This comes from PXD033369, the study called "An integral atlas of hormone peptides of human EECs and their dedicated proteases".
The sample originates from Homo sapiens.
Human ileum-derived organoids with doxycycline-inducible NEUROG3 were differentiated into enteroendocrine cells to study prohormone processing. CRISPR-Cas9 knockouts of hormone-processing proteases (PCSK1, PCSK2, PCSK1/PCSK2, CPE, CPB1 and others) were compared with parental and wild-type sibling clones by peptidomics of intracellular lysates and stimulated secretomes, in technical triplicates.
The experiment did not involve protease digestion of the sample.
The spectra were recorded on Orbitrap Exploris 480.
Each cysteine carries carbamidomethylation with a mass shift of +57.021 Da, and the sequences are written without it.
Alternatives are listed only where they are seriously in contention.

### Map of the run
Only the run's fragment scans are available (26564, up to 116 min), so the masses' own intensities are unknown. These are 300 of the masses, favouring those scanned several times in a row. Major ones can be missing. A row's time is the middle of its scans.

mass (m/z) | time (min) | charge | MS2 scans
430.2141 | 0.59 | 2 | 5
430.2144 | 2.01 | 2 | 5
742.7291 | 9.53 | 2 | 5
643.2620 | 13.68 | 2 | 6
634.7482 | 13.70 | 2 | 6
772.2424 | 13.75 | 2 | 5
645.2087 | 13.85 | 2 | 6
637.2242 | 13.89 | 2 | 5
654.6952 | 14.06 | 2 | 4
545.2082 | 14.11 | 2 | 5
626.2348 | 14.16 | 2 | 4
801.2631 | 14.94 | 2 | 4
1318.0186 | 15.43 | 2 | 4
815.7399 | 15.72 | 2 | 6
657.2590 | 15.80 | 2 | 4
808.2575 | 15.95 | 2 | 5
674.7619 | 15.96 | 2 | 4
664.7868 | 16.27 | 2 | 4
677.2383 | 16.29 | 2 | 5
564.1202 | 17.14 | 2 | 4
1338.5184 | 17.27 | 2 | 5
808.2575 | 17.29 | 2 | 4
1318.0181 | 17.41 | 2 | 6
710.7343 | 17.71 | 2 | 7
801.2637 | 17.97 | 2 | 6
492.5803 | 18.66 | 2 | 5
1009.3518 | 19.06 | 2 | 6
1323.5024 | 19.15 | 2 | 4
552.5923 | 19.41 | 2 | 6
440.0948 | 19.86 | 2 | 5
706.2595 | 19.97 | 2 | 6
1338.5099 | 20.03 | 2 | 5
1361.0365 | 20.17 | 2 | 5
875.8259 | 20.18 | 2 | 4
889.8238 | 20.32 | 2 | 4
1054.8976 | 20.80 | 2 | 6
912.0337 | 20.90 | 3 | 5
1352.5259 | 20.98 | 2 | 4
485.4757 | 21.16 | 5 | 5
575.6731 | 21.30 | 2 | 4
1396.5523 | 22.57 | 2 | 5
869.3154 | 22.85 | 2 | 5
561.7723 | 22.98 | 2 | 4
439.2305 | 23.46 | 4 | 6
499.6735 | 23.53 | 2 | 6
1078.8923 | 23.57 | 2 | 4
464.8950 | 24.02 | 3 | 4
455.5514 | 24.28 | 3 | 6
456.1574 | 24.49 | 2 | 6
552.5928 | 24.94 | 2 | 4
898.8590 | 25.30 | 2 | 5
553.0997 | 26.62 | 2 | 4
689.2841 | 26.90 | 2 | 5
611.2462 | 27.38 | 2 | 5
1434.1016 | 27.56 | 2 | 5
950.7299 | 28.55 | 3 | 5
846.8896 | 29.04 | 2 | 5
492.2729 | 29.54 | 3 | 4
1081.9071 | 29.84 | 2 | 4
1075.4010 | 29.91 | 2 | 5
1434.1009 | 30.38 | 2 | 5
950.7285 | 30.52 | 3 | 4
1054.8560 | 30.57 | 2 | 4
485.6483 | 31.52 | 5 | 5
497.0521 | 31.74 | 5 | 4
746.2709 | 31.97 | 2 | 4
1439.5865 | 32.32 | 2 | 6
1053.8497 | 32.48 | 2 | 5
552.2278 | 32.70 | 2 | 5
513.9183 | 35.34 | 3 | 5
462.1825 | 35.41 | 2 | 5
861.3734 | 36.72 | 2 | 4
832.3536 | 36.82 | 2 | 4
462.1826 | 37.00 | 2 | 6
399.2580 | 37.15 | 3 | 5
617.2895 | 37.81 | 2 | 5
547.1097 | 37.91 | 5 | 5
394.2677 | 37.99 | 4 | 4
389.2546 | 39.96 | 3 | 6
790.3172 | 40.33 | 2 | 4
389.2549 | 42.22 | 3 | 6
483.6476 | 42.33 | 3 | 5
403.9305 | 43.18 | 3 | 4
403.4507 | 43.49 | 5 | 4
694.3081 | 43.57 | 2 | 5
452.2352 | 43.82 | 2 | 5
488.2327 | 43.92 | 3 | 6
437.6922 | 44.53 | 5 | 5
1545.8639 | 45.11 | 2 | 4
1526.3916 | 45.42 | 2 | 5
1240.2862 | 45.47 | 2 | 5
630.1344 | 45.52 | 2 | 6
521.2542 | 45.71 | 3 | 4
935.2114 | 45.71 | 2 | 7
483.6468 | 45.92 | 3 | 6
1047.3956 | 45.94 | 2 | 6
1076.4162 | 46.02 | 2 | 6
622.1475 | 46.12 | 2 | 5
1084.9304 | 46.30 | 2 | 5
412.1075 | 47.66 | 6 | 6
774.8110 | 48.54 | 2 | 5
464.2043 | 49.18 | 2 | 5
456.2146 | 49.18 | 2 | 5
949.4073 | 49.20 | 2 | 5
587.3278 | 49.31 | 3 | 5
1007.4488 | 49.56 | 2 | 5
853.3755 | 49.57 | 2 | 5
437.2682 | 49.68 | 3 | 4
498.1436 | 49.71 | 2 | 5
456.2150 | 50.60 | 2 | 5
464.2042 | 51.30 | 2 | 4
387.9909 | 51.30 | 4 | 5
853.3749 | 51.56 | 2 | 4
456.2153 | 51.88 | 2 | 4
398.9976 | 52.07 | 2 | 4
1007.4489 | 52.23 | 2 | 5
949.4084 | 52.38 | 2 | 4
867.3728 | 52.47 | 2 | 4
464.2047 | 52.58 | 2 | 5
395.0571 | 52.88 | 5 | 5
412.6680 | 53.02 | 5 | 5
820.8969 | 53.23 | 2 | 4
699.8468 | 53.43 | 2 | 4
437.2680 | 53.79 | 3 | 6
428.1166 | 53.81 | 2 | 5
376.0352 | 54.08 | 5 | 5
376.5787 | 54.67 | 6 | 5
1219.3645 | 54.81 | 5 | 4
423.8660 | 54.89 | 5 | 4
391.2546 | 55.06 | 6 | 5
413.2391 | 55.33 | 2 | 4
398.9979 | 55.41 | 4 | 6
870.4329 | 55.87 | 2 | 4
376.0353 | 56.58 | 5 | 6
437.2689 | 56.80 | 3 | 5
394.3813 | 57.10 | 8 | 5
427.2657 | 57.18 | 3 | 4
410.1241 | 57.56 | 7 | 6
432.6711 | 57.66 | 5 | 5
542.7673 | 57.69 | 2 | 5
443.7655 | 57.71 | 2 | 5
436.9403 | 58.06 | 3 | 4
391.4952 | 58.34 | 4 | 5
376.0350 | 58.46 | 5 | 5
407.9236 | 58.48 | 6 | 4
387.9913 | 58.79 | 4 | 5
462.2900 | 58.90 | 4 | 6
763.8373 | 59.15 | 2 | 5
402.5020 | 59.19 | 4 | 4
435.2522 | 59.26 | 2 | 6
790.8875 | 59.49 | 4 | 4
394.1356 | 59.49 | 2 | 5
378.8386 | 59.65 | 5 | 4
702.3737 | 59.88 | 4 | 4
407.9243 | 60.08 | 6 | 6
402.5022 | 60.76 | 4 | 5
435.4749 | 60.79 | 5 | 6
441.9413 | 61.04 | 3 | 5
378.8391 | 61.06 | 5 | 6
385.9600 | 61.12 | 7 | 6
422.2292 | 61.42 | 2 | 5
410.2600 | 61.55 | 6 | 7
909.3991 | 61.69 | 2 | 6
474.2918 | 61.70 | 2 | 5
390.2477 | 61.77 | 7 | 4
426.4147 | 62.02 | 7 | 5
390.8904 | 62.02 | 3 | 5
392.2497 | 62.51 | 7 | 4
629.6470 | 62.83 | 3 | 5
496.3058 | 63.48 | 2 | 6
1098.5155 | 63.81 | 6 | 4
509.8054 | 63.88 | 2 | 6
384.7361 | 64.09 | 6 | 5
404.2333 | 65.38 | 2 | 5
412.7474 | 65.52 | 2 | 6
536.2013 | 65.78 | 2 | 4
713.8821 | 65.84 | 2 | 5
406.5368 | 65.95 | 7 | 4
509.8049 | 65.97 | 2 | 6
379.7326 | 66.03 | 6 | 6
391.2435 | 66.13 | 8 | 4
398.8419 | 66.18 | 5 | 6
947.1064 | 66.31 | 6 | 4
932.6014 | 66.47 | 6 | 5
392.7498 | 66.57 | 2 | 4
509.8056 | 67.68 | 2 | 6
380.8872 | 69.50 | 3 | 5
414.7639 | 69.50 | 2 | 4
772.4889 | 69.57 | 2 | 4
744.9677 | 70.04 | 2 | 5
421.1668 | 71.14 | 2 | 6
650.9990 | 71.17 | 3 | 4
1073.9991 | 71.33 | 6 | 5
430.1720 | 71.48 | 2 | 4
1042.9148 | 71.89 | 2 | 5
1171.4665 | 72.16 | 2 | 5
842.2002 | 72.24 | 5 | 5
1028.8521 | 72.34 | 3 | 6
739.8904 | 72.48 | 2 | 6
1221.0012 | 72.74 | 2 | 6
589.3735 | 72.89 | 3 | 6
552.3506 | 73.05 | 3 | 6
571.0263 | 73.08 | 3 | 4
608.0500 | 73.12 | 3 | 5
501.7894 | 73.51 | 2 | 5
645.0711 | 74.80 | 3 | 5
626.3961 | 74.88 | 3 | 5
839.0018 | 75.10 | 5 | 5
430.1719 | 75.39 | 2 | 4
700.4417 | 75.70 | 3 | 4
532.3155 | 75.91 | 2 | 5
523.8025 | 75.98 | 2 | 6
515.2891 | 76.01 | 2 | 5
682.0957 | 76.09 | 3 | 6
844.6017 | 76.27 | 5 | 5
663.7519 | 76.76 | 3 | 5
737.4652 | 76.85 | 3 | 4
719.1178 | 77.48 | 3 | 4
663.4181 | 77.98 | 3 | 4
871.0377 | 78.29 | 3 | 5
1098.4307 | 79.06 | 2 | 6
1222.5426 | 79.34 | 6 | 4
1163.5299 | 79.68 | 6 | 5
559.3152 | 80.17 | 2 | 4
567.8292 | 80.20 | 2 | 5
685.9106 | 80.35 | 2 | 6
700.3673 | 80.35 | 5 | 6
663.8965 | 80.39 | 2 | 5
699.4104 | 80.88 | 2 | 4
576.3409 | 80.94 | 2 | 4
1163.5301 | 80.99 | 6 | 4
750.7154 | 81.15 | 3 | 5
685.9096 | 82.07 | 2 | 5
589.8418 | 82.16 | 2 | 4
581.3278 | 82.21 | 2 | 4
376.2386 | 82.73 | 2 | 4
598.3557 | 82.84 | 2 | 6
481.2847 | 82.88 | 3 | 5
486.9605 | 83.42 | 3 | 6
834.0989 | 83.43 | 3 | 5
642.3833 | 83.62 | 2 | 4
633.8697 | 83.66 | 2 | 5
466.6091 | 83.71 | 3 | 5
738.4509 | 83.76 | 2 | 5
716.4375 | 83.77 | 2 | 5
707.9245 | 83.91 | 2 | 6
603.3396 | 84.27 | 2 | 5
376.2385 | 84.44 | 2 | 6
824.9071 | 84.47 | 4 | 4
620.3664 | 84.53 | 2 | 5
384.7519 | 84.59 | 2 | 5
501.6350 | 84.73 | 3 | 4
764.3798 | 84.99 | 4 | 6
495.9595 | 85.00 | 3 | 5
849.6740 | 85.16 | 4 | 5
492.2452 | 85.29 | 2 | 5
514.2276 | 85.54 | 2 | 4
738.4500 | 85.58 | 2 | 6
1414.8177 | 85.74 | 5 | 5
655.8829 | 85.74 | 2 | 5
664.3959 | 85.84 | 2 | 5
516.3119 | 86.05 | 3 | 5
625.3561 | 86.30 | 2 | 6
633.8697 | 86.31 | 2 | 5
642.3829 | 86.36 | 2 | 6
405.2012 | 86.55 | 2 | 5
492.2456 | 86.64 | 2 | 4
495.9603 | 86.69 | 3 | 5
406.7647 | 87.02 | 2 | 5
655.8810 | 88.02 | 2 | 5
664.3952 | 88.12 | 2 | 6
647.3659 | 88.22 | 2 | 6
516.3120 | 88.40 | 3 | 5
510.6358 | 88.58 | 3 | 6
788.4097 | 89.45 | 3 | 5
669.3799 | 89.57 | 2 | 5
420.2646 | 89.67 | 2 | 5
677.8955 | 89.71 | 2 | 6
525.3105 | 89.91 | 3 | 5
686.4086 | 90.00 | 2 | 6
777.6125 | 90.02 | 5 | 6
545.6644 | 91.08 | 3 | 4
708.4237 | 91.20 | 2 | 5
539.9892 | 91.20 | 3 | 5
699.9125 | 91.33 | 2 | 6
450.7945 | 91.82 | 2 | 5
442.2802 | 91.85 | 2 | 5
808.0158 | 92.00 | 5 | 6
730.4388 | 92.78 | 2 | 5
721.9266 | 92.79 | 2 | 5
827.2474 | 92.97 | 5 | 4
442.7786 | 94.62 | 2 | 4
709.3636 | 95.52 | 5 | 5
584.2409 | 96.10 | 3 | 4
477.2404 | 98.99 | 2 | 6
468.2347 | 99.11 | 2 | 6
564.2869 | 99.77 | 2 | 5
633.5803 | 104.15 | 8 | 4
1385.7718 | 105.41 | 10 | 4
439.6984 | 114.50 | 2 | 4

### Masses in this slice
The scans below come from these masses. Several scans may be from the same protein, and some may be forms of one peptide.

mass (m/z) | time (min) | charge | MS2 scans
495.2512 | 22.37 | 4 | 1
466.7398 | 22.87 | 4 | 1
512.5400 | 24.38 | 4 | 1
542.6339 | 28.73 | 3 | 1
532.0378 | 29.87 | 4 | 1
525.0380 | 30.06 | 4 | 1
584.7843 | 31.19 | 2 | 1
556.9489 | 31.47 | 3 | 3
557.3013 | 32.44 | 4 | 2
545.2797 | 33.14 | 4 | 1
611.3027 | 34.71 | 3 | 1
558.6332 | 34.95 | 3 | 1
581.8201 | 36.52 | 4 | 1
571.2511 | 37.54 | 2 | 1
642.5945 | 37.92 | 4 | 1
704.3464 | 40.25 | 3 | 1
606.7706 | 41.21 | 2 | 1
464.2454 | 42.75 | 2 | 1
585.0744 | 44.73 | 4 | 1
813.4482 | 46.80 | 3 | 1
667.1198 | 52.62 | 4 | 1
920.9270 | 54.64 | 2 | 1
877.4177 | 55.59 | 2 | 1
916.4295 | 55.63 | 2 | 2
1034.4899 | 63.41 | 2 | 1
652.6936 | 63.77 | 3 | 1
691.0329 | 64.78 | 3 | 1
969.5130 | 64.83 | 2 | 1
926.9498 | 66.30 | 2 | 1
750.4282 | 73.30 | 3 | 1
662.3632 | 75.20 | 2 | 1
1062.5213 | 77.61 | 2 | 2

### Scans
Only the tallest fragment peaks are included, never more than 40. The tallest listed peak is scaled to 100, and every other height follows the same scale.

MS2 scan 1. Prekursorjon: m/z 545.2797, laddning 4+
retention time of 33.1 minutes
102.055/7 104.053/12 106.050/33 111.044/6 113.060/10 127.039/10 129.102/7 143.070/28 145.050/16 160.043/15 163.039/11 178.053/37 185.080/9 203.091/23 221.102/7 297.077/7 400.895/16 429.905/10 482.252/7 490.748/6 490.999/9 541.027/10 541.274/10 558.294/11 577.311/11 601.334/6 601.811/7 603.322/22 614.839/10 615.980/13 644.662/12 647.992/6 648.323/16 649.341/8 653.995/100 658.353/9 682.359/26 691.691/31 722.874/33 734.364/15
Annotated peaks: 106.050 -> y(1) +S, 603.322 -> y(5), 734.364 -> y(6) +M, 558.294 -> b(9) 2+, 614.839 -> b(10) 2+ +I, 658.353 -> b(11) 2+ +S, 722.874 -> b(12) 2+ +E, 482.252 -> b(12) 3+, 615.980 -> b(15) 3+ +MNR, 653.995 -> b(16) 3+ +N, 691.691 -> b(17) 3+ +I, 541.027 -> prec-NH3 4+, 102.055 -> Imm-E, 104.053 -> Imm-M, 541.274 -> prec-NH3 4+ isotope
Candidate: DDLRRTKTEISEMNRNIS (0.90)

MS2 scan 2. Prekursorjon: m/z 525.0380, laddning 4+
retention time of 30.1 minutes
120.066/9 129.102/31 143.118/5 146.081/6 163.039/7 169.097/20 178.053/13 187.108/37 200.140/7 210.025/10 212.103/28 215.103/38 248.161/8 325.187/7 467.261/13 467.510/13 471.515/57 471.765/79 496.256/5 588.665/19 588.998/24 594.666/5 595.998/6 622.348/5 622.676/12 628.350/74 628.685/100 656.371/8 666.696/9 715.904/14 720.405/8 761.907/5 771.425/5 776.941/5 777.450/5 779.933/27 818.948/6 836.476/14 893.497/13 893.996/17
Annotated peaks: 120.066 -> y(1) +T, 248.161 -> y(2) +K, 715.904 -> y(12) 2+, 779.933 -> y(13) 2+ +Q, 836.476 -> y(14) 2+ +I, 893.497 -> y(15) 2+ +N, 595.998 -> y(15) 3+, 628.350 -> y(16) 3+ +P, 471.515 -> y(16) 4+, 666.696 -> y(17) 3+ +D, 215.103 -> b(2) +VD, 771.425 -> y(13)-NH3 2+, 187.108 -> a(2), 325.187 -> int. PNI, 471.765 -> y(16) 4+ isotope, 628.685 -> y(16) 3+ isotope, 893.996 -> y(15) 2+ isotope
Candidate: VDPNIQAVRTQEKEQIKT (0.90)

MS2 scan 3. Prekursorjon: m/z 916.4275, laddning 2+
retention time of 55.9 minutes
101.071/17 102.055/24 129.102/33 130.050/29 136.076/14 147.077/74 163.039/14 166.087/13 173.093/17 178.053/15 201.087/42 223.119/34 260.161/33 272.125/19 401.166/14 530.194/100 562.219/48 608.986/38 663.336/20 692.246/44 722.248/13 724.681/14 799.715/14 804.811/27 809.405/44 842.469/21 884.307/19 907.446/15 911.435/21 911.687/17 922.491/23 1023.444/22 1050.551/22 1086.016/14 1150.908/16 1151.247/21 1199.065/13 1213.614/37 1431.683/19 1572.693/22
Annotated peaks: 147.077 -> y(1) +Q, 260.161 -> y(2) +L, 809.405 -> y(6), 922.491 -> y(7) +I, 1050.551 -> y(8) +Q, 1213.614 -> y(9) +Y, 1431.683 -> y(11) +SM, 201.087 -> b(2) +AE, 272.125 -> b(3) +A, 401.166 -> b(4) +E, 1023.444 -> b(9), 1572.693 -> b(13), 130.050 -> y(1)-NH3, 173.093 -> a(2), 101.071 -> Imm-Q, 102.055 -> Imm-E, 136.076 -> Imm-Y
Candidate: AEAESMYQIKYEELQ (0.99)

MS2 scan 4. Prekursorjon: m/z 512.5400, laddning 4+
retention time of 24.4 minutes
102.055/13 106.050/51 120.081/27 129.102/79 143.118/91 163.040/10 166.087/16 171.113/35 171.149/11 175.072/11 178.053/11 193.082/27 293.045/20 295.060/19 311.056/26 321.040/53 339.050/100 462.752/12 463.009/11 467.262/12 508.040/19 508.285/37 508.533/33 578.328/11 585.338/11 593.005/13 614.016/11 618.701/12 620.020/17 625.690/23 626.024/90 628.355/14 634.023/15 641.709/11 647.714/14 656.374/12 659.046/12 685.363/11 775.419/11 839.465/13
Annotated peaks: 166.087 -> y(1) +F, 171.113 -> b(2) +AV, 685.363 -> b(6), 656.374 -> b(11) 2+, 462.752 -> b(8)-H2O 2+, 143.118 -> a(2), 508.040 -> prec-H2O 4+, 508.285 -> prec-NH3 4+, 102.055 -> Imm-E, 120.081 -> Imm-F, 508.533 -> prec-NH3 4+ isotope
Candidate: AVRTQEKEQIKTLNNKF (0.90)

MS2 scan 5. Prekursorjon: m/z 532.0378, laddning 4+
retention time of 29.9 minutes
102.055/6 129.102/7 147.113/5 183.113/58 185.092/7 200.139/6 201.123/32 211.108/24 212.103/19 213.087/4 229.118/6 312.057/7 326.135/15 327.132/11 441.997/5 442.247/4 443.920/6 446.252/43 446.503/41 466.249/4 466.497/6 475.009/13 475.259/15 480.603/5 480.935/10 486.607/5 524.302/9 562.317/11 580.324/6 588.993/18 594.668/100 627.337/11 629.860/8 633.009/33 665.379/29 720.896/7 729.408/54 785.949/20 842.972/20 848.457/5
Annotated peaks: 147.113 -> y(1) +K, 580.324 -> y(9) 2+, 629.860 -> y(10) 2+ +V, 665.379 -> y(11) 2+ +A, 443.920 -> y(11) 3+, 729.408 -> y(12) 2+ +Q, 486.607 -> y(12) 3+, 785.949 -> y(13) 2+ +I, 524.302 -> y(13) 3+, 842.972 -> y(14) 2+ +N, 562.317 -> y(14) 3+, 594.668 -> y(15) 3+ +P, 446.252 -> y(15) 4+, 633.009 -> y(16) 3+ +D, 475.009 -> y(16) 4+, 229.118 -> b(2) +EV, 129.102 -> y(1)-H2O, 720.896 -> y(12)-NH3 2+, 211.108 -> b(2)-H2O, 326.135 -> b(3)-H2O, 102.055 -> a(1), 201.123 -> a(2), 185.092 -> int. DP-CO, 212.103 -> int. PN, 213.087 -> int. DP, 327.132 -> int. DPN, 446.503 -> y(15) 4+ isotope, 475.259 -> y(16) 4+ isotope
Candidate: EVDPNIQAVRTQEKEQIK (0.99)

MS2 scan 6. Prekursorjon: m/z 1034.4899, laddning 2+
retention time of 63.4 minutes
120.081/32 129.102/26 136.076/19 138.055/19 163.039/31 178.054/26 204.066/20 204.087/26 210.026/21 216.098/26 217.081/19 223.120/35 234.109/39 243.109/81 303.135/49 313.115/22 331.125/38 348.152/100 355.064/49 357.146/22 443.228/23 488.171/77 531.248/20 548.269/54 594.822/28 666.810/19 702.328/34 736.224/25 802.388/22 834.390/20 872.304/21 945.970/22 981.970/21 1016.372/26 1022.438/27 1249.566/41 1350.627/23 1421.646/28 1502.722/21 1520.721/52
Annotated peaks: 234.109 -> y(2) +QS, 348.152 -> y(3) +N, 548.269 -> y(5) +TV, 1022.438 -> b(13), 1249.566 -> b(16) +GGI, 1350.627 -> b(17) +T, 1421.646 -> b(18) +A, 1520.721 -> b(19) +V, 216.098 -> y(2)-H2O, 217.081 -> y(2)-NH3, 331.125 -> y(3)-NH3, 531.248 -> y(5)-NH3, 1502.722 -> b(19)-H2O, 243.109 -> int. NQ, 443.228 -> int. TVNQ, 136.076 -> Imm-Y
Candidate: GGLGGGYGGASGMGGITAVTVNQS (0.90)

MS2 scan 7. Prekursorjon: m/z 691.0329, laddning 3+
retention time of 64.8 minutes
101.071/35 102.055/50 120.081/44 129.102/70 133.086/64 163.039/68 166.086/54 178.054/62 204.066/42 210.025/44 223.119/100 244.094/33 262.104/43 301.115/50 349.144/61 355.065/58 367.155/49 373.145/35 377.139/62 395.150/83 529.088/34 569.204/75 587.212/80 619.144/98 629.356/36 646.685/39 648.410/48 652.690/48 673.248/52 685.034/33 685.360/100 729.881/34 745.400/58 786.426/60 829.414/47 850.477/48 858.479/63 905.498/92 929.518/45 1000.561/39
Annotated peaks: 262.104 -> y(2) +QD, 745.400 -> y(6), 858.479 -> y(7) +L, 929.518 -> y(8) +A, 1000.561 -> y(9) +A, 729.881 -> y(13) 2+, 786.426 -> y(14) 2+ +L, 850.477 -> y(15) 2+ +K, 652.690 -> y(18) 3+ +ANA, 301.115 -> b(3) +DAN, 829.414 -> b(8), 905.498 -> b(17) 2+, 244.094 -> y(2)-H2O, 685.034 -> prec-H2O 3+, 685.360 -> prec-NH3 3+, 101.071 -> Imm-Q, 102.055 -> Imm-E
Candidate: DANAKLSELEAALQRAKQD (0.99)

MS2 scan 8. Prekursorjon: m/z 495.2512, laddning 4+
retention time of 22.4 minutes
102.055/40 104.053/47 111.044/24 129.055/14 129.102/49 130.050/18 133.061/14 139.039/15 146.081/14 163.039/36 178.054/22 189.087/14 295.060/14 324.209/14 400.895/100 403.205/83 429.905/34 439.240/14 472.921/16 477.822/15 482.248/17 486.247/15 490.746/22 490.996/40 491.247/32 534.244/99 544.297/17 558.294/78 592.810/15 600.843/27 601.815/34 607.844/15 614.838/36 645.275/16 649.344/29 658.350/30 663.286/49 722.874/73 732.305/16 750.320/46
Relative to scan 1, the neutral mass is about 200.11 Da lighter. Recurring here: scan 1's b(9) 2+, b(10) 2+, b(11) 2+, b(12) 2+ and b(12) 3+. Shifted by that mass: scan 1's y(5) to 403.205 (y(3) here), y(6) to 534.244 (y(4) here).
Annotated peaks: 133.061 -> y(1) +N, 403.205 -> y(3) +NR, 534.244 -> y(4) +M, 663.286 -> y(5) +E, 750.320 -> y(6) +S, 558.294 -> b(9) 2+, 614.838 -> b(10) 2+ +I, 658.350 -> b(11) 2+ +S, 439.240 -> b(11) 3+, 722.874 -> b(12) 2+ +E, 482.248 -> b(12) 3+, 645.275 -> y(5)-H2O, 732.305 -> y(6)-H2O, 649.344 -> b(11)-H2O 2+, 490.746 -> prec-H2O 4+, 490.996 -> prec-NH3 4+, 102.055 -> Imm-E, 104.053 -> Imm-M, 491.247 -> prec-NH3 4+ isotope
Candidate: DDLRRTKTEISEMNRN (0.90)

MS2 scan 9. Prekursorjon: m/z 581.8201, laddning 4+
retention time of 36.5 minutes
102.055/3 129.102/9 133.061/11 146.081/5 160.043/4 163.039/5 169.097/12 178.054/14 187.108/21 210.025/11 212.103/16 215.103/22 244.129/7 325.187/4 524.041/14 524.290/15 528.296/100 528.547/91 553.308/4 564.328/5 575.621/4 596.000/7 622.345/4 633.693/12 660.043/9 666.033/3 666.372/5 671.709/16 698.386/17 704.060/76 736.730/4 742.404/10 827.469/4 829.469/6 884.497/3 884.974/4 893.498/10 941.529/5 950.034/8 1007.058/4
Compared with scan 2, the neutral mass is about 227.13 Da heavier. Recurring here: that scan's b(2). Moved by the same mass, divided by the ion's charge: scan 2's y(12) 2+ to 829.469 (y(14) 2+ here), y(13) 2+ to 893.498 (y(15) 2+ here), y(14) 2+ to 950.034 (y(16) 2+ here), y(15) 2+ to 1007.058 (y(17) 2+ here), y(15) 3+ to 671.709 (y(17) 3+ here).
Annotated peaks: 133.061 -> y(1) +N, 666.372 -> y(11) 2+, 829.469 -> y(14) 2+ +AVR, 553.308 -> y(14) 3+, 893.498 -> y(15) 2+ +Q, 596.000 -> y(15) 3+, 950.034 -> y(16) 2+ +I, 633.693 -> y(16) 3+, 1007.058 -> y(17) 2+ +N, 671.709 -> y(17) 3+, 704.060 -> y(18) 3+ +P, 528.296 -> y(18) 4+, 742.404 -> y(19) 3+ +D, 215.103 -> b(2) +VD, 827.469 -> y(7)-H2O, 884.497 -> y(15)-H2O 2+, 884.974 -> y(15)-NH3 2+, 941.529 -> y(16)-NH3 2+, 187.108 -> a(2), 325.187 -> int. PNI, 102.055 -> Imm-E, 528.547 -> y(18) 4+ isotope
Candidate: VDPNIQAVRTQEKEQIKTLN (0.90)

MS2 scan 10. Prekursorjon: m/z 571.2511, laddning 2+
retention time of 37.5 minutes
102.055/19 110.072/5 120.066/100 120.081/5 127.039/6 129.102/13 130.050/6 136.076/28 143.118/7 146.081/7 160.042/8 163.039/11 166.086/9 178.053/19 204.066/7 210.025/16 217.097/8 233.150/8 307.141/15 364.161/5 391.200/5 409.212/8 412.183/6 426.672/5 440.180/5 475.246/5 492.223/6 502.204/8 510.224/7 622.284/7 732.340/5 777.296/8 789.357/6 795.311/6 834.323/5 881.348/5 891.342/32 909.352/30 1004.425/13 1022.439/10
Annotated peaks: 120.066 -> y(1) +T, 233.150 -> y(2) +I, 622.284 -> y(7), 795.311 -> b(10), 909.352 -> b(12) +GG, 1022.439 -> b(13) +I, 102.055 -> y(1)-H2O, 732.340 -> y(9)-H2O, 789.357 -> y(10)-H2O, 502.204 -> b(7)-H2O, 777.296 -> b(10)-H2O, 834.323 -> b(11)-H2O, 891.342 -> b(12)-H2O, 1004.425 -> b(13)-H2O, 136.076 -> Imm-Y
Candidate: GGGYGGASGMGGIT (0.90)

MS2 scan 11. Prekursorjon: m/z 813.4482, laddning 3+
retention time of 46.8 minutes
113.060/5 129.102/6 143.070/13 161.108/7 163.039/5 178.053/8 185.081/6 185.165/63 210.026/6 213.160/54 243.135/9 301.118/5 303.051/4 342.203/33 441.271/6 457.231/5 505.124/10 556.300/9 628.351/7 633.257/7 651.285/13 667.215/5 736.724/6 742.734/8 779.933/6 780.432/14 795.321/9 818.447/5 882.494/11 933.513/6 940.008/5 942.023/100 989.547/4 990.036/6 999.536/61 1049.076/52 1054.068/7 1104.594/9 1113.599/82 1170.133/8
Annotated peaks: 1104.594 -> y(9), 779.933 -> y(13) 2+, 942.023 -> y(16) 2+ +PNI, 999.536 -> y(17) 2+ +D, 1049.076 -> y(18) 2+ +V, 1113.599 -> y(19) 2+ +E, 742.734 -> y(19) 3+, 1170.133 -> y(20) 2+ +L, 213.160 -> b(2) +VL, 342.203 -> b(3) +E, 441.271 -> b(4) +V, 556.300 -> b(5) +D, 933.513 -> y(16)-NH3 2+, 185.165 -> a(2), 243.135 -> int. LE, 457.231 -> int. LEVD
Candidate: VLEVDPNIQAVRTQEKEQIKT (0.90)

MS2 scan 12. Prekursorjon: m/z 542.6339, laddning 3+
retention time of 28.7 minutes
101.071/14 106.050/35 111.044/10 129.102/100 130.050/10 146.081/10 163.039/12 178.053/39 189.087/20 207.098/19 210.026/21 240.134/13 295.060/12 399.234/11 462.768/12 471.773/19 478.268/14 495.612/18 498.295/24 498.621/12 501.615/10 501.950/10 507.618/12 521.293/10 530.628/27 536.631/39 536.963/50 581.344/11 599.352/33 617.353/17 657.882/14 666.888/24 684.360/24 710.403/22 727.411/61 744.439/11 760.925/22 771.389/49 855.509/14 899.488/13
Annotated peaks: 106.050 -> y(1) +S, 207.098 -> y(2) +T, 521.293 -> y(5) +KVS, 684.360 -> y(6) +Y, 771.389 -> y(7) +S, 899.488 -> y(8) +K, 130.050 -> b(1) +(ac)-S, 399.234 -> b(3) +IR, 599.352 -> b(5) +VT, 727.411 -> b(6) +Q, 855.509 -> b(7) +K, 471.773 -> b(8) 2+ +S, 617.353 -> b(10) 2+ +YK, 666.888 -> b(11) 2+ +V, 710.403 -> b(12) 2+ +S, 760.925 -> b(13) 2+ +T, 189.087 -> y(2)-H2O, 581.344 -> b(5)-H2O, 462.768 -> b(8)-H2O 2+, 657.882 -> b(11)-H2O 2+, 536.631 -> prec-H2O 3+, 536.963 -> prec-NH3 3+, 478.268 -> int. SYKV, 101.071 -> Imm-Q
Candidate: (ac)-SIRVTQKSYKVSTS (0.99)

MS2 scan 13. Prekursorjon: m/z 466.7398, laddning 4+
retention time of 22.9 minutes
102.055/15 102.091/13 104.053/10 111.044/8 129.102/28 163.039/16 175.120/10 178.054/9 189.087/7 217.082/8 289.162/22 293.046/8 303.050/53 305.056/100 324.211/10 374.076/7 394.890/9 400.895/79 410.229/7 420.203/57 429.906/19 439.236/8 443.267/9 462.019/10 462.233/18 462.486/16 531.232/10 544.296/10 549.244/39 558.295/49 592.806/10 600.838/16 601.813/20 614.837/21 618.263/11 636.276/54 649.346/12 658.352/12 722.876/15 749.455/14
Relative to scan 8, the neutral mass is about 114.05 Da lighter. Shared peaks include scan 8's b(9) 2+, b(10) 2+, b(11) 2+, b(11) 3+ and b(12) 2+. Moved by the same mass: scan 8's y(3) to 289.162 (y(2) here), y(4) to 420.203 (y(3) here), y(5) to 549.244 (y(4) here), y(6) to 636.276 (y(5) here).
Annotated peaks: 175.120 -> y(1) +R, 289.162 -> y(2) +N, 420.203 -> y(3) +M, 549.244 -> y(4) +E, 636.276 -> y(5) +S, 558.295 -> b(9) 2+, 614.837 -> b(10) 2+ +I, 410.229 -> b(10) 3+, 658.352 -> b(11) 2+ +S, 439.236 -> b(11) 3+, 722.876 -> b(12) 2+ +E, 531.232 -> y(4)-H2O, 618.263 -> y(5)-H2O, 649.346 -> b(11)-H2O 2+, 462.233 -> prec-H2O 4+, 462.486 -> prec-NH3 4+, 189.087 -> int. SE-CO, 217.082 -> int. SE, 102.055 -> Imm-E, 104.053 -> Imm-M
Candidate: DDLRRTKTEISEMNR (0.90)

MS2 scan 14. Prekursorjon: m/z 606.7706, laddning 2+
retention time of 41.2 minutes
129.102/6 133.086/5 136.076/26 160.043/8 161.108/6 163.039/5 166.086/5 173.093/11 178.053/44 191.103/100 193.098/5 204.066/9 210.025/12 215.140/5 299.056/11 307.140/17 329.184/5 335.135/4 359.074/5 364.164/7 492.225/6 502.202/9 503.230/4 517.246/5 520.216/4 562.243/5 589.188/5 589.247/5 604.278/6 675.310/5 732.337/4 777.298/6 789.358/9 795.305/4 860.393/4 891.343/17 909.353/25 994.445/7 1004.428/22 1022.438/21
Relative to scan 10, this peptide measures about 71.04 Da heavier. Shared peaks include scan 10's b(10), b(12) and b(13). Moved by the same mass: scan 10's y(1) to 191.103 (y(2) here).
Annotated peaks: 191.103 -> y(2) +TA, 335.135 -> b(4), 520.216 -> b(7) +GGA, 795.305 -> b(10) +SGM, 909.353 -> b(12) +GG, 1022.438 -> b(13) +I, 173.093 -> y(2)-H2O, 675.310 -> y(8)-H2O, 860.393 -> y(11)-H2O, 502.202 -> b(7)-H2O, 777.298 -> b(10)-H2O, 891.343 -> b(12)-H2O, 1004.428 -> b(13)-H2O, 307.140 -> a(4), 492.225 -> a(7), 994.445 -> a(13), 215.140 -> int. IT, 329.184 -> int. GGIT, 136.076 -> Imm-Y
Candidate: GGGYGGASGMGGITA (0.90)

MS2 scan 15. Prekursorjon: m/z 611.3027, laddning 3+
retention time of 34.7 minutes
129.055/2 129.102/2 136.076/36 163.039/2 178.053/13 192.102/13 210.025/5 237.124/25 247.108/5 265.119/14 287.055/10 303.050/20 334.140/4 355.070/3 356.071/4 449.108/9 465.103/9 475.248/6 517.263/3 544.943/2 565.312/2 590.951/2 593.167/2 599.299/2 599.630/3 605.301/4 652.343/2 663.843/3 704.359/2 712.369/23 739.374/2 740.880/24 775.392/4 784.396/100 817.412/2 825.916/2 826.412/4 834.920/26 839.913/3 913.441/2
Annotated peaks: 565.312 -> y(5), 652.343 -> y(6) +S, 739.374 -> y(7) +S, 826.412 -> y(8) +S, 913.441 -> y(9) +S, 663.843 -> y(13) 2+, 712.369 -> y(14) 2+ +P, 740.880 -> y(15) 2+ +G, 784.396 -> y(16) 2+ +S, 834.920 -> y(17) 2+ +T, 265.119 -> b(2) +YT, 775.392 -> y(16)-H2O 2+, 825.916 -> y(17)-H2O 2+, 247.108 -> b(2)-H2O, 334.140 -> b(3)-H2O, 237.124 -> a(2), 605.301 -> prec-H2O 3+, 136.076 -> Imm-Y
Candidate: YTSGPGSRISSSSFSRVG (0.99)

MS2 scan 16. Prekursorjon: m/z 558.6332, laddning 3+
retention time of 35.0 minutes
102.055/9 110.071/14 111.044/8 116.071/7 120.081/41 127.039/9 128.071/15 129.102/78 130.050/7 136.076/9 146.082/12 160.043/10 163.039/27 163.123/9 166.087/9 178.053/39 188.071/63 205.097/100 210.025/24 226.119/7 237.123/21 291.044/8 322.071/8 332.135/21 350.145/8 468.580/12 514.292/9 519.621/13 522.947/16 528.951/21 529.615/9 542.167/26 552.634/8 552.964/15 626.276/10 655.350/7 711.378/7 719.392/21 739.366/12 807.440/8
Annotated peaks: 237.123 -> y(2) +FA, 807.440 -> y(7), 626.276 -> b(5), 739.366 -> b(6) +I, 655.350 -> b(11) 2+, 719.392 -> b(12) 2+ +K, 552.634 -> prec-H2O 3+, 552.964 -> prec-NH3 3+, 102.055 -> Imm-E, 120.081 -> Imm-F
Candidate: (pyro)-QEKEQIKTLNNKFA (0.90)

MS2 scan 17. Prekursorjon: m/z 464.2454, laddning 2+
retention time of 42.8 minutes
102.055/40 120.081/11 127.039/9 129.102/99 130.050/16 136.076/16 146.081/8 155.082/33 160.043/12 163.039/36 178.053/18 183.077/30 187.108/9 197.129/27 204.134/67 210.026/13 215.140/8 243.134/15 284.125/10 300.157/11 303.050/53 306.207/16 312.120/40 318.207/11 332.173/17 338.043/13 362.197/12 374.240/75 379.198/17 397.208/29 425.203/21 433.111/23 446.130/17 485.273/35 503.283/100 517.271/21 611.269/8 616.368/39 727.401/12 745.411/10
Annotated peaks: 204.134 -> y(2) +KG, 374.240 -> y(4) +GL, 503.283 -> y(5) +E, 616.368 -> y(6) +I, 745.411 -> y(7) +E, 183.077 -> b(2) +(pyro)-QA, 312.120 -> b(3) +E, 425.203 -> b(4) +I, 611.269 -> b(6) +EG, 187.108 -> y(2)-NH3, 485.273 -> y(5)-H2O, 727.401 -> y(7)-H2O, 155.082 -> a(2), 284.125 -> a(3), 397.208 -> a(4), 215.140 -> int. EI-CO, 243.134 -> int. EI, 300.157 -> int. IEG, 102.055 -> Imm-E
Candidate: (pyro)-QAEIEGLKG (0.99)

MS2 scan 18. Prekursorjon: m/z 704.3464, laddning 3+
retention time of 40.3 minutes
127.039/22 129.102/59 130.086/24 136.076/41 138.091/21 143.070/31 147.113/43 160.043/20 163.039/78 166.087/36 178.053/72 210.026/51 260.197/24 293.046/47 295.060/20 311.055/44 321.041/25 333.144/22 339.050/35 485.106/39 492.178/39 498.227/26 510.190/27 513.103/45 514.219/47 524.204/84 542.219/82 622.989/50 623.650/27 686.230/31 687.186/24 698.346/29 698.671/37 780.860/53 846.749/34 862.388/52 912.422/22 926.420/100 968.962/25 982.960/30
Annotated peaks: 147.113 -> y(1) +K, 260.197 -> y(2) +I, 622.989 -> y(16) 3+, 780.860 -> b(14) 2+, 862.388 -> b(15) 2+ +Y, 926.420 -> b(16) 2+ +Q, 982.960 -> b(17) 2+ +I, 129.102 -> y(1)-H2O, 130.086 -> y(1)-NH3, 698.346 -> prec-H2O 3+, 698.671 -> prec-NH3 3+, 136.076 -> Imm-Y
Candidate: EDIANRSRAEAESMYQIK (0.60); alternatively another sequence or form (0.40)

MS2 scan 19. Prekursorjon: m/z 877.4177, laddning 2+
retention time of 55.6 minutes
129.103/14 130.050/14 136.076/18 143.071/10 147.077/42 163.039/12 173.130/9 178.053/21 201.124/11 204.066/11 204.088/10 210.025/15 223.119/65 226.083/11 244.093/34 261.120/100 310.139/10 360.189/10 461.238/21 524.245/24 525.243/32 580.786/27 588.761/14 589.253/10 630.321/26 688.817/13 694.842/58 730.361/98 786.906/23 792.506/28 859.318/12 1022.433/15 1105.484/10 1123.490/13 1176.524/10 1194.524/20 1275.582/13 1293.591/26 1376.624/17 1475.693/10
Annotated peaks: 147.077 -> y(1) +Q, 261.120 -> y(2) +N, 360.189 -> y(3) +V, 461.238 -> y(4) +T, 1022.433 -> b(13), 1123.490 -> b(14) +T, 1194.524 -> b(15) +A, 1293.591 -> b(16) +V, 130.050 -> y(1)-NH3, 244.093 -> y(2)-NH3, 1105.484 -> b(14)-H2O, 1176.524 -> b(15)-H2O, 1275.582 -> b(16)-H2O, 1376.624 -> b(17)-H2O, 1475.693 -> b(18)-H2O, 136.076 -> Imm-Y
Candidate: GGGYGGASGMGGITAVTVNQ (0.90)

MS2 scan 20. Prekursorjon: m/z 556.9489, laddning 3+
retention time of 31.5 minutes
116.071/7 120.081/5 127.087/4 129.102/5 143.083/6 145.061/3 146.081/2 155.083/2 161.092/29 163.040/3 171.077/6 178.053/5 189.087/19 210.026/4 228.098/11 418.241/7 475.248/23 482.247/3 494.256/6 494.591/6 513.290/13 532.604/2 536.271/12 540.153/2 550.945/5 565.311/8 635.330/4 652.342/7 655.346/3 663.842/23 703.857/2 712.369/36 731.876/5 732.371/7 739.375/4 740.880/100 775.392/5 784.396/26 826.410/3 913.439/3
Against scan 15, the neutral mass is about 163.06 Da lighter. Shared peaks include scan 15's y(6), y(7), y(8), y(9), y(13) 2+, y(14) 2+, y(15) 2+ and y(16) 2+.
Annotated peaks: 418.241 -> y(4), 565.311 -> y(5) +F, 652.342 -> y(6) +S, 739.375 -> y(7) +S, 826.410 -> y(8) +S, 913.439 -> y(9) +S, 635.330 -> y(12) 2+ +SRI, 663.842 -> y(13) 2+ +G, 712.369 -> y(14) 2+ +P, 475.248 -> y(14) 3+, 740.880 -> y(15) 2+ +G, 494.256 -> y(15) 3+, 784.396 -> y(16) 2+ +S, 189.087 -> b(2) +TS, 703.857 -> y(14)-NH3 2+, 731.876 -> y(15)-H2O 2+, 732.371 -> y(15)-NH3 2+, 775.392 -> y(16)-H2O 2+, 171.077 -> b(2)-H2O, 228.098 -> b(3)-H2O, 161.092 -> a(2), 550.945 -> prec-H2O 3+, 127.087 -> int. GP-CO, 145.061 -> int. SG, 155.083 -> int. GP, 120.081 -> Imm-F, 494.591 -> y(15) 3+ isotope
Candidate: TSGPGSRISSSSFSRVG (0.99)

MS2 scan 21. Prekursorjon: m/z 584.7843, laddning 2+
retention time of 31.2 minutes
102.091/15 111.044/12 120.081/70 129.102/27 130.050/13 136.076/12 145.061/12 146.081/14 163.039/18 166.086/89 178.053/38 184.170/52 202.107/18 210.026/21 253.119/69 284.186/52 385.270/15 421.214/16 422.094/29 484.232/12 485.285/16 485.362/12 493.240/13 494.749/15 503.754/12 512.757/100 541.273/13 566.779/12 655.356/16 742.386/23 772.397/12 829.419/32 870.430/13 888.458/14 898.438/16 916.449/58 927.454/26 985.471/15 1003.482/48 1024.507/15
Annotated peaks: 166.086 -> y(1) +F, 253.119 -> y(2) +S, 870.430 -> y(8), 927.454 -> y(9) +G, 1024.507 -> y(10) +P, 512.757 -> y(10) 2+, 541.273 -> y(11) 2+ +G, 145.061 -> b(2) +SG, 655.356 -> b(7), 742.386 -> b(8) +S, 829.419 -> b(9) +S, 916.449 -> b(10) +S, 1003.482 -> b(11) +S, 503.754 -> y(10)-H2O 2+, 898.438 -> b(10)-H2O, 985.471 -> b(11)-H2O, 493.240 -> b(11)-H2O 2+, 888.458 -> a(10), 120.081 -> Imm-F
Candidate: SGPGSRISSSSF (0.99)

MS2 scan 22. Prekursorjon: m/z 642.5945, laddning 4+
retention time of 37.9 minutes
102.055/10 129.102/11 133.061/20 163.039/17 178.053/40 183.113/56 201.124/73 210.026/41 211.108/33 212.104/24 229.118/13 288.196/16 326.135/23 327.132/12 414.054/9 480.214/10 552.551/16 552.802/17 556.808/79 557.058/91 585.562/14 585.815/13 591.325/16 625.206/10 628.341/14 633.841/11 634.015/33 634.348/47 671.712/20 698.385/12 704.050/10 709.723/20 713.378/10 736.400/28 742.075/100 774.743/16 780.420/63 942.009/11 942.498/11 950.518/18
Compared with scan 5, the neutral mass is about 442.23 Da heavier. The peaks in common include that scan's b(2). Shifted by that mass, divided by the ion's charge: scan 5's y(11) 3+ to 591.325 (y(15) 3+ here), y(12) 2+ to 950.518 (y(16) 2+ here), y(12) 3+ to 634.015 (y(16) 3+ here), y(13) 3+ to 671.712 (y(17) 3+ here), y(14) 3+ to 709.723 (y(18) 3+ here).
Annotated peaks: 133.061 -> y(1) +N, 591.325 -> y(15) 3+, 950.518 -> y(16) 2+ +Q, 634.015 -> y(16) 3+, 671.712 -> y(17) 3+ +I, 709.723 -> y(18) 3+ +N, 742.075 -> y(19) 3+ +P, 556.808 -> y(19) 4+, 780.420 -> y(20) 3+ +D, 585.562 -> y(20) 4+, 229.118 -> b(2) +EV, 942.498 -> y(8)-NH3, 942.009 -> y(16)-NH3 2+, 211.108 -> b(2)-H2O, 326.135 -> b(3)-H2O, 552.802 -> b(10)-H2O 2+, 102.055 -> a(1), 201.124 -> a(2), 212.104 -> int. PN, 327.132 -> int. DPN, 557.058 -> y(19) 4+ isotope, 585.815 -> y(20) 4+ isotope, 634.348 -> y(16) 3+ isotope
Candidate: EVDPNIQAVRTQEKEQIKTLNN (0.90)

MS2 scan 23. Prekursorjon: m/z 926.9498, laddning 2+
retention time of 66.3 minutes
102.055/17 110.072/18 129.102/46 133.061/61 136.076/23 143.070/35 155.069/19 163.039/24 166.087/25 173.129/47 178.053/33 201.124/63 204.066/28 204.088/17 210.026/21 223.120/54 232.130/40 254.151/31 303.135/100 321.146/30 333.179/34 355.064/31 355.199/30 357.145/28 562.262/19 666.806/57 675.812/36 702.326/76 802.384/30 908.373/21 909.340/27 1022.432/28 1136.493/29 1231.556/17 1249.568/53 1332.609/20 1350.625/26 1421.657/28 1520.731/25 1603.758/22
Against scan 6, this peptide measures about 215.08 Da lighter. Recurring here: scan 6's b(13), b(16), b(17), b(18) and b(19).
Annotated peaks: 133.061 -> y(1) +N, 232.130 -> y(2) +V, 333.179 -> y(3) +T, 562.262 -> b(7), 1022.432 -> b(13), 1136.493 -> b(15) +GG, 1249.568 -> b(16) +I, 1350.625 -> b(17) +T, 1421.657 -> b(18) +A, 1520.731 -> b(19) +V, 1231.556 -> b(16)-H2O, 1332.609 -> b(17)-H2O, 1603.758 -> b(20)-H2O, 136.076 -> Imm-Y
Candidate: GGLGGGYGGASGMGGITAVTVN (0.90)

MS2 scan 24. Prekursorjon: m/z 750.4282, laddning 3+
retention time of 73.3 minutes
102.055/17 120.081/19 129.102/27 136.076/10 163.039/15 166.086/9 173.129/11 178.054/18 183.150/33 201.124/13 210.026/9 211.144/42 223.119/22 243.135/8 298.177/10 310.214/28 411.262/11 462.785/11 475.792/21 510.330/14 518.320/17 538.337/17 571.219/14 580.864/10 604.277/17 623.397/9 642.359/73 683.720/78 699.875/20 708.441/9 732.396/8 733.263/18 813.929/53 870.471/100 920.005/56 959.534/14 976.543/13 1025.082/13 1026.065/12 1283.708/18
Annotated peaks: 959.534 -> y(8), 1283.708 -> y(11) +PNI, 642.359 -> y(11) 2+, 699.875 -> y(12) 2+ +D, 813.929 -> y(14) 2+ +EV, 870.471 -> y(15) 2+ +L, 920.005 -> y(16) 2+ +V, 976.543 -> y(17) 2+ +L, 1025.082 -> y(18) 2+ +P, 683.720 -> y(18) 3+, 201.124 -> b(2) +LS, 298.177 -> b(3) +P, 411.262 -> b(4) +L, 510.330 -> b(5) +V, 129.102 -> y(1)-H2O, 173.129 -> a(2), 183.150 -> int. PL-CO, 211.144 -> int. PL, 243.135 -> int. LE, 310.214 -> int. PLV, 102.055 -> Imm-E
Candidate: LSPLVLEVDPNIQAVRTQEK (0.90)

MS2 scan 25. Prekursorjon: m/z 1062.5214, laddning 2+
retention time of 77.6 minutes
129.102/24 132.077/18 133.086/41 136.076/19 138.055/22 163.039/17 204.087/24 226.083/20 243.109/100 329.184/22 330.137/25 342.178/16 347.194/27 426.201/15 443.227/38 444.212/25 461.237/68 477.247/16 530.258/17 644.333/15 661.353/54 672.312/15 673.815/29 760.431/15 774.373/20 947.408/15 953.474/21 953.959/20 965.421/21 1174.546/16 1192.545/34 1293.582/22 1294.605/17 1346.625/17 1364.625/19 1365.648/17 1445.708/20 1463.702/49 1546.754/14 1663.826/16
Annotated peaks: 347.194 -> y(3) +QSL, 461.237 -> y(4) +N, 661.353 -> y(6) +TV, 760.431 -> y(7) +V, 342.178 -> b(5), 965.421 -> b(12), 1192.545 -> b(15) +GGI, 1293.582 -> b(16) +T, 1364.625 -> b(17) +A, 1463.702 -> b(18) +V, 1663.826 -> b(20) +TV, 329.184 -> y(3)-H2O, 443.227 -> y(4)-H2O, 444.212 -> y(4)-NH3, 644.333 -> y(6)-NH3, 672.312 -> b(9)-H2O, 947.408 -> b(12)-H2O, 1174.546 -> b(15)-H2O, 1346.625 -> b(17)-H2O, 1546.754 -> b(19)-H2O, 243.109 -> int. NQ, 136.076 -> Imm-Y
Candidate: GLGGGYGGASGMGGITAVTVNQSL (0.90)

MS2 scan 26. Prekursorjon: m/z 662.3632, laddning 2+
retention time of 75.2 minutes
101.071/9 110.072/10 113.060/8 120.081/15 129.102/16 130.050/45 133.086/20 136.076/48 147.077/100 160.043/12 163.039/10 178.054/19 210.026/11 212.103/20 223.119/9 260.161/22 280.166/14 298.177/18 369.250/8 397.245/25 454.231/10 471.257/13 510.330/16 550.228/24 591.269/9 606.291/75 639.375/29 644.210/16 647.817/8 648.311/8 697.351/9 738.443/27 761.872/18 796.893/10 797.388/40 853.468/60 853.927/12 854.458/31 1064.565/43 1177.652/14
Annotated peaks: 147.077 -> y(1) +Q, 260.161 -> y(2) +I, 471.257 -> y(4) +PN, 298.177 -> b(3) +SPL, 397.245 -> b(4) +V, 510.330 -> b(5) +L, 639.375 -> b(6) +E, 738.443 -> b(7) +V, 853.468 -> b(8) +D, 1064.565 -> b(10) +PN, 1177.652 -> b(11) +I, 130.050 -> y(1)-NH3, 454.231 -> y(4)-NH3, 280.166 -> b(3)-H2O, 369.250 -> a(4), 212.103 -> int. PN, 101.071 -> Imm-Q
Candidate: SPLVLEVDPNIQ (0.99)

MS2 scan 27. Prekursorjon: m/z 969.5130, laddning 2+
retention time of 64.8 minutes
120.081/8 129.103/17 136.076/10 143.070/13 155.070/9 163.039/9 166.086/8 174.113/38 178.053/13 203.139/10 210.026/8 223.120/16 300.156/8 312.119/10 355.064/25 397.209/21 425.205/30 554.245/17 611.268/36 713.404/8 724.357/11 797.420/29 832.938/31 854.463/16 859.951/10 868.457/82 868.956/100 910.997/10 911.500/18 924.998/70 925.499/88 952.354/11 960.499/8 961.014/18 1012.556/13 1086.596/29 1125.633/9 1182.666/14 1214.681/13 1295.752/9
Against scan 17, the neutral mass is about 1010.54 Da heavier. Shared peaks include scan 17's b(3), b(4) and b(6). Moved by the same mass: scan 17's y(2) to 1214.681 (y(12) here).
Annotated peaks: 203.139 -> y(2) +IA, 1086.596 -> y(11), 1214.681 -> y(12) +K, 312.119 -> b(3) +(pyro)-QAE, 425.205 -> b(4) +I, 554.245 -> b(5) +E, 611.268 -> b(6) +G, 724.357 -> b(7) +L, 797.420 -> b(15) 2+, 832.938 -> b(16) 2+ +A, 868.457 -> b(17) 2+ +A, 924.998 -> b(18) 2+ +I, 1012.556 -> y(10)-NH3, 859.951 -> b(17)-NH3 2+, 397.209 -> a(4), 961.014 -> prec-NH3 2+, 300.156 -> int. IEG, 868.956 -> b(17) 2+ isotope, 925.499 -> b(18) 2+ isotope
Candidate: (pyro)-QAEIEGLKGQRASLEAAIA (0.90)

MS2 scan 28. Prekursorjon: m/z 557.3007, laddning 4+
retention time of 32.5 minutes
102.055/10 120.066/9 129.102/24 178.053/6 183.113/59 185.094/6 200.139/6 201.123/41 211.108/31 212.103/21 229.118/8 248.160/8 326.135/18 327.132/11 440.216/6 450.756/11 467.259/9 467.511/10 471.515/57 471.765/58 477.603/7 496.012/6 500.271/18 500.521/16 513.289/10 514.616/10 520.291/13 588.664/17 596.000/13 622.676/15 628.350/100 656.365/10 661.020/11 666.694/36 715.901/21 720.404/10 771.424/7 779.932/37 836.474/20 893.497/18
Relative to scan 5, the neutral mass is about 101.05 Da heavier. Recurring here: that scan's b(2). Moved by the same mass, divided by the ion's charge: scan 5's y(1) to 248.160 (y(2) here), y(11) 2+ to 715.901 (y(12) 2+ here), y(11) 3+ to 477.603 (y(12) 3+ here), y(12) 2+ to 779.932 (y(13) 2+ here), y(12) 3+ to 520.291 (y(13) 3+ here).
Annotated peaks: 120.066 -> y(1) +T, 248.160 -> y(2) +K, 715.901 -> y(12) 2+, 477.603 -> y(12) 3+, 779.932 -> y(13) 2+ +Q, 520.291 -> y(13) 3+, 836.474 -> y(14) 2+ +I, 893.497 -> y(15) 2+ +N, 596.000 -> y(15) 3+, 628.350 -> y(16) 3+ +P, 471.515 -> y(16) 4+, 666.694 -> y(17) 3+ +D, 500.271 -> y(17) 4+, 229.118 -> b(2) +EV, 771.424 -> y(13)-NH3 2+, 211.108 -> b(2)-H2O, 326.135 -> b(3)-H2O, 102.055 -> a(1), 201.123 -> a(2), 212.103 -> int. PN, 327.132 -> int. DPN, 440.216 -> int. DPNI, 471.765 -> y(16) 4+ isotope, 500.521 -> y(17) 4+ isotope
Candidate: EVDPNIQAVRTQEKEQIKT (0.90)

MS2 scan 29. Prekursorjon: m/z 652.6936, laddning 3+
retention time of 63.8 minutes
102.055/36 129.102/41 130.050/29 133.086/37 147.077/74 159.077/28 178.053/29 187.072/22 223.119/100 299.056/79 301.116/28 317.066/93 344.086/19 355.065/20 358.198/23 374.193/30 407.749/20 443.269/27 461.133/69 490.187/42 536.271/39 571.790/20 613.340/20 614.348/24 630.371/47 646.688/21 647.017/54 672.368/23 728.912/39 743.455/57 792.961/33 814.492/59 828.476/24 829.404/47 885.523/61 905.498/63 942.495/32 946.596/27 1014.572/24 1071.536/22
Relative to scan 7, the neutral mass is about 115.02 Da lighter. The peaks in common include that scan's b(3), b(8) and b(17) 2+. Moved by the same mass, divided by the ion's charge: scan 7's y(6) to 630.371 (y(5) here), y(7) to 743.455 (y(6) here), y(8) to 814.492 (y(7) here), y(13) 2+ to 672.368 (y(12) 2+ here), y(14) 2+ to 728.912 (y(13) 2+ here).
Annotated peaks: 147.077 -> y(1) +Q, 630.371 -> y(5), 743.455 -> y(6) +L, 814.492 -> y(7) +A, 407.749 -> y(7) 2+, 885.523 -> y(8) +A, 443.269 -> y(8) 2+, 1014.572 -> y(9) +E, 672.368 -> y(12) 2+ +SEL, 728.912 -> y(13) 2+ +L, 792.961 -> y(14) 2+ +K, 828.476 -> y(15) 2+ +A, 614.348 -> y(17) 3+ +AN, 187.072 -> b(2) +DA, 301.116 -> b(3) +N, 829.404 -> b(8), 942.495 -> b(9) +L, 1071.536 -> b(10) +E, 536.271 -> b(10) 2+, 571.790 -> b(11) 2+ +A, 905.498 -> b(17) 2+, 130.050 -> y(1)-NH3, 159.077 -> a(2), 646.688 -> prec-H2O 3+, 647.017 -> prec-NH3 3+, 102.055 -> Imm-E
Candidate: DANAKLSELEAALQRAKQ (0.90)

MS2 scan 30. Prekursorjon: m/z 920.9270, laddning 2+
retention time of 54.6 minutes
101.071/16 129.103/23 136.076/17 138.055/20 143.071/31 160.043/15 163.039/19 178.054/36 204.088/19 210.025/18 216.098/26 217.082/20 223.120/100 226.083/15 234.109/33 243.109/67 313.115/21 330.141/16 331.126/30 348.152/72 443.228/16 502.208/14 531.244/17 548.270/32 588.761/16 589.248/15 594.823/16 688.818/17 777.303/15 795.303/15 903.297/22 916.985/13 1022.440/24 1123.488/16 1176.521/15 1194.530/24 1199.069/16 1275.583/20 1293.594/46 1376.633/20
Against scan 19, this peptide measures about 87.02 Da heavier. The peaks in common include scan 19's b(13), b(14), b(15) and b(16). Moved by the same mass: scan 19's y(4) to 548.270 (y(5) here).
Annotated peaks: 234.109 -> y(2) +QS, 348.152 -> y(3) +N, 548.270 -> y(5) +TV, 1022.440 -> b(13), 1123.488 -> b(14) +T, 1194.530 -> b(15) +A, 1293.594 -> b(16) +V, 216.098 -> y(2)-H2O, 217.082 -> y(2)-NH3, 330.141 -> y(3)-H2O, 331.126 -> y(3)-NH3, 531.244 -> y(5)-NH3, 502.208 -> b(7)-H2O, 777.303 -> b(10)-H2O, 1176.521 -> b(15)-H2O, 1275.583 -> b(16)-H2O, 1376.633 -> b(17)-H2O, 243.109 -> int. NQ, 443.228 -> int. TVNQ, 101.071 -> Imm-Q, 136.076 -> Imm-Y
Candidate: GGGYGGASGMGGITAVTVNQS (0.90)

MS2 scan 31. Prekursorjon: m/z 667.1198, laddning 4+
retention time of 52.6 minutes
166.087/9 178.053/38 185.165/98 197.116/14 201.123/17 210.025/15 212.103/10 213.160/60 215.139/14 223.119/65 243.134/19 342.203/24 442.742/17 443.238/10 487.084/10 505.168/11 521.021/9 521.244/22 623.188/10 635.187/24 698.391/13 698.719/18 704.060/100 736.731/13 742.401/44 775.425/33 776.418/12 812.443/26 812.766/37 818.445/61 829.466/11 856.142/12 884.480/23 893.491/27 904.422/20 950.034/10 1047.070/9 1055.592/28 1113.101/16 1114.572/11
Against scan 11, the neutral mass is about 227.13 Da heavier. The peaks in common include scan 11's b(2) and b(3). Shifted by that mass, divided by the ion's charge: scan 11's y(13) 2+ to 893.491 (y(15) 2+ here), y(16) 2+ to 1055.592 (y(18) 2+ here), y(17) 2+ to 1113.101 (y(19) 2+ here), y(19) 3+ to 818.445 (y(21) 3+ here).
Annotated peaks: 829.466 -> y(14) 2+, 893.491 -> y(15) 2+ +Q, 950.034 -> y(16) 2+ +I, 1055.592 -> y(18) 2+ +PN, 704.060 -> y(18) 3+, 1113.101 -> y(19) 2+ +D, 742.401 -> y(19) 3+, 775.425 -> y(20) 3+ +V, 818.445 -> y(21) 3+ +E, 856.142 -> y(22) 3+ +L, 213.160 -> b(2) +VL, 342.203 -> b(3) +E, 1047.070 -> y(18)-NH3 2+, 185.165 -> a(2), 212.103 -> int. PN, 215.139 -> int. TL, 243.134 -> int. LE
Candidate: VLEVDPNIQAVRTQEKEQIKTLN (0.90)

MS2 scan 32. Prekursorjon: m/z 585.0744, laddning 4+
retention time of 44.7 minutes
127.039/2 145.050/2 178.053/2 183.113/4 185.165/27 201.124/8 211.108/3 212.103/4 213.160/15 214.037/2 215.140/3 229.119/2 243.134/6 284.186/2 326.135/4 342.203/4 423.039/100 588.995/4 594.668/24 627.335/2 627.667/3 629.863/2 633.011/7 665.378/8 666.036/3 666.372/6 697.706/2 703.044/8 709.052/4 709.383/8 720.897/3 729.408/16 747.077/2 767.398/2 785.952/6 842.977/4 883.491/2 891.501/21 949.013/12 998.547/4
Compared with scan 11, this peptide measures about 101.05 Da lighter. The peaks in common include that scan's b(2) and b(3). Shifted by that mass, divided by the ion's charge: scan 11's y(13) 2+ to 729.408 (y(12) 2+ here), y(16) 2+ to 891.501 (y(15) 2+ here), y(17) 2+ to 949.013 (y(16) 2+ here), y(18) 2+ to 998.547 (y(17) 2+ here), y(19) 3+ to 709.052 (y(18) 3+ here).
Annotated peaks: 629.863 -> y(10) 2+, 665.378 -> y(11) 2+ +A, 729.408 -> y(12) 2+ +Q, 785.952 -> y(13) 2+ +I, 842.977 -> y(14) 2+ +N, 891.501 -> y(15) 2+ +P, 594.668 -> y(15) 3+, 949.013 -> y(16) 2+ +D, 633.011 -> y(16) 3+, 998.547 -> y(17) 2+ +V, 666.036 -> y(17) 3+, 709.052 -> y(18) 3+ +E, 213.160 -> b(2) +VL, 342.203 -> b(3) +E, 767.398 -> b(7), 720.897 -> y(12)-NH3 2+, 185.165 -> a(2), 201.124 -> int. EV-CO, 211.108 -> int. EV-H2O, 212.103 -> int. PN, 215.140 -> int. LE-CO, 229.119 -> int. EV, 243.134 -> int. LE, 666.372 -> y(17) 3+ isotope, 709.383 -> y(18) 3+ isotope
Candidate: VLEVDPNIQAVRTQEKEQIK (0.90)

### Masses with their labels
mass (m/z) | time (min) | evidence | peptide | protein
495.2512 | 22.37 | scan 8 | DDLRRTKTEISEMNRN | KRT8 (or a close relative)
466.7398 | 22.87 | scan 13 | DDLRRTKTEISEMNR | KRT8 (or a close relative)
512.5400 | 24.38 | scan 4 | AVRTQEKEQIKTLNNKF | KRT8 (or a close relative)
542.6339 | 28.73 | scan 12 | (ac)-SIRVTQKSYKVSTS | KRT8 (or a close relative)
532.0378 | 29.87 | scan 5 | EVDPNIQAVRTQEKEQIK | KRT8 (or a close relative)
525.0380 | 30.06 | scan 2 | VDPNIQAVRTQEKEQIKT | KRT8 (or a close relative)
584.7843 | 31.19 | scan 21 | SGPGSRISSSSF | KRT8 (or a close relative)
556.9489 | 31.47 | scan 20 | TSGPGSRISSSSFSRVG | KRT8 (or a close relative)
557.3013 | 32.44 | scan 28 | EVDPNIQAVRTQEKEQIKT | KRT8 (or a close relative)
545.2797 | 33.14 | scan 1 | DDLRRTKTEISEMNRNIS | KRT8 (or a close relative)
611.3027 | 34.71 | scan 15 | YTSGPGSRISSSSFSRVG | KRT8 (or a close relative)
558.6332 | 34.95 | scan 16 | (pyro)-QEKEQIKTLNNKFA | KRT8 (or a close relative)
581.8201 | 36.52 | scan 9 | VDPNIQAVRTQEKEQIKTLN | KRT8 (or a close relative)
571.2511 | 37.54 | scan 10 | GGGYGGASGMGGIT | KRT8 (or a close relative)
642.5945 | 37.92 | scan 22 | EVDPNIQAVRTQEKEQIKTLNN | KRT8 (or a close relative)
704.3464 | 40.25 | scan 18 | EDIANRSRAEAESMYQIK (uncertain) | KRT8 (or a close relative), if the peptide is right
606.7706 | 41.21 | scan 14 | GGGYGGASGMGGITA | KRT8 (or a close relative)
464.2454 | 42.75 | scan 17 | (pyro)-QAEIEGLKG | KRT8 (or a close relative)
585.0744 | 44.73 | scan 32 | VLEVDPNIQAVRTQEKEQIK | KRT8 (or a close relative)
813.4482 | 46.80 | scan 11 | VLEVDPNIQAVRTQEKEQIKT | KRT8 (or a close relative)
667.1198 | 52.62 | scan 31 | VLEVDPNIQAVRTQEKEQIKTLN | KRT8 (or a close relative)
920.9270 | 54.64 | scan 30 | GGGYGGASGMGGITAVTVNQS | KRT8 (or a close relative)
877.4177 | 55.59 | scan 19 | GGGYGGASGMGGITAVTVNQ | KRT8 (or a close relative)
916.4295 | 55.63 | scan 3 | AEAESMYQIKYEELQ | KRT8 (or a close relative)
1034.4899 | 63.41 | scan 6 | GGLGGGYGGASGMGGITAVTVNQS | KRT8 (or a close relative)
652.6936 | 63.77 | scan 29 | DANAKLSELEAALQRAKQ | KRT8 (or a close relative)
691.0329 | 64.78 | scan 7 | DANAKLSELEAALQRAKQD | KRT8 (or a close relative)
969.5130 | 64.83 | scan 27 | (pyro)-QAEIEGLKGQRASLEAAIA | KRT8 (or a close relative)
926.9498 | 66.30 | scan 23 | GGLGGGYGGASGMGGITAVTVN | KRT8 (or a close relative)
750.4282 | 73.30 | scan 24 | LSPLVLEVDPNIQAVRTQEK | KRT8 (or a close relative)
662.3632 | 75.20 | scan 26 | SPLVLEVDPNIQ | KRT8 (or a close relative)
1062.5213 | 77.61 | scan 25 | GLGGGYGGASGMGGITAVTVNQSL | KRT8 (or a close relative)

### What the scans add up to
- Scans 1, 2, 3, 4, 5, 6, 7, 8, 9, 10, 11, 12, 13, 14, 15, 16, 17, 19, 20, 21, 22, 23, 24, 25, 26, 27, 28, 29, 30, 31 and 32: 31 peptides of Keratin, type II cytoskeletal 8 (KRT8, P05787). These scans cover residues 2-15, 25-42, 48-103, 276-290, 298-315, 318-336 and 348-366 of its 483 residues. Scan 18 may belong here too.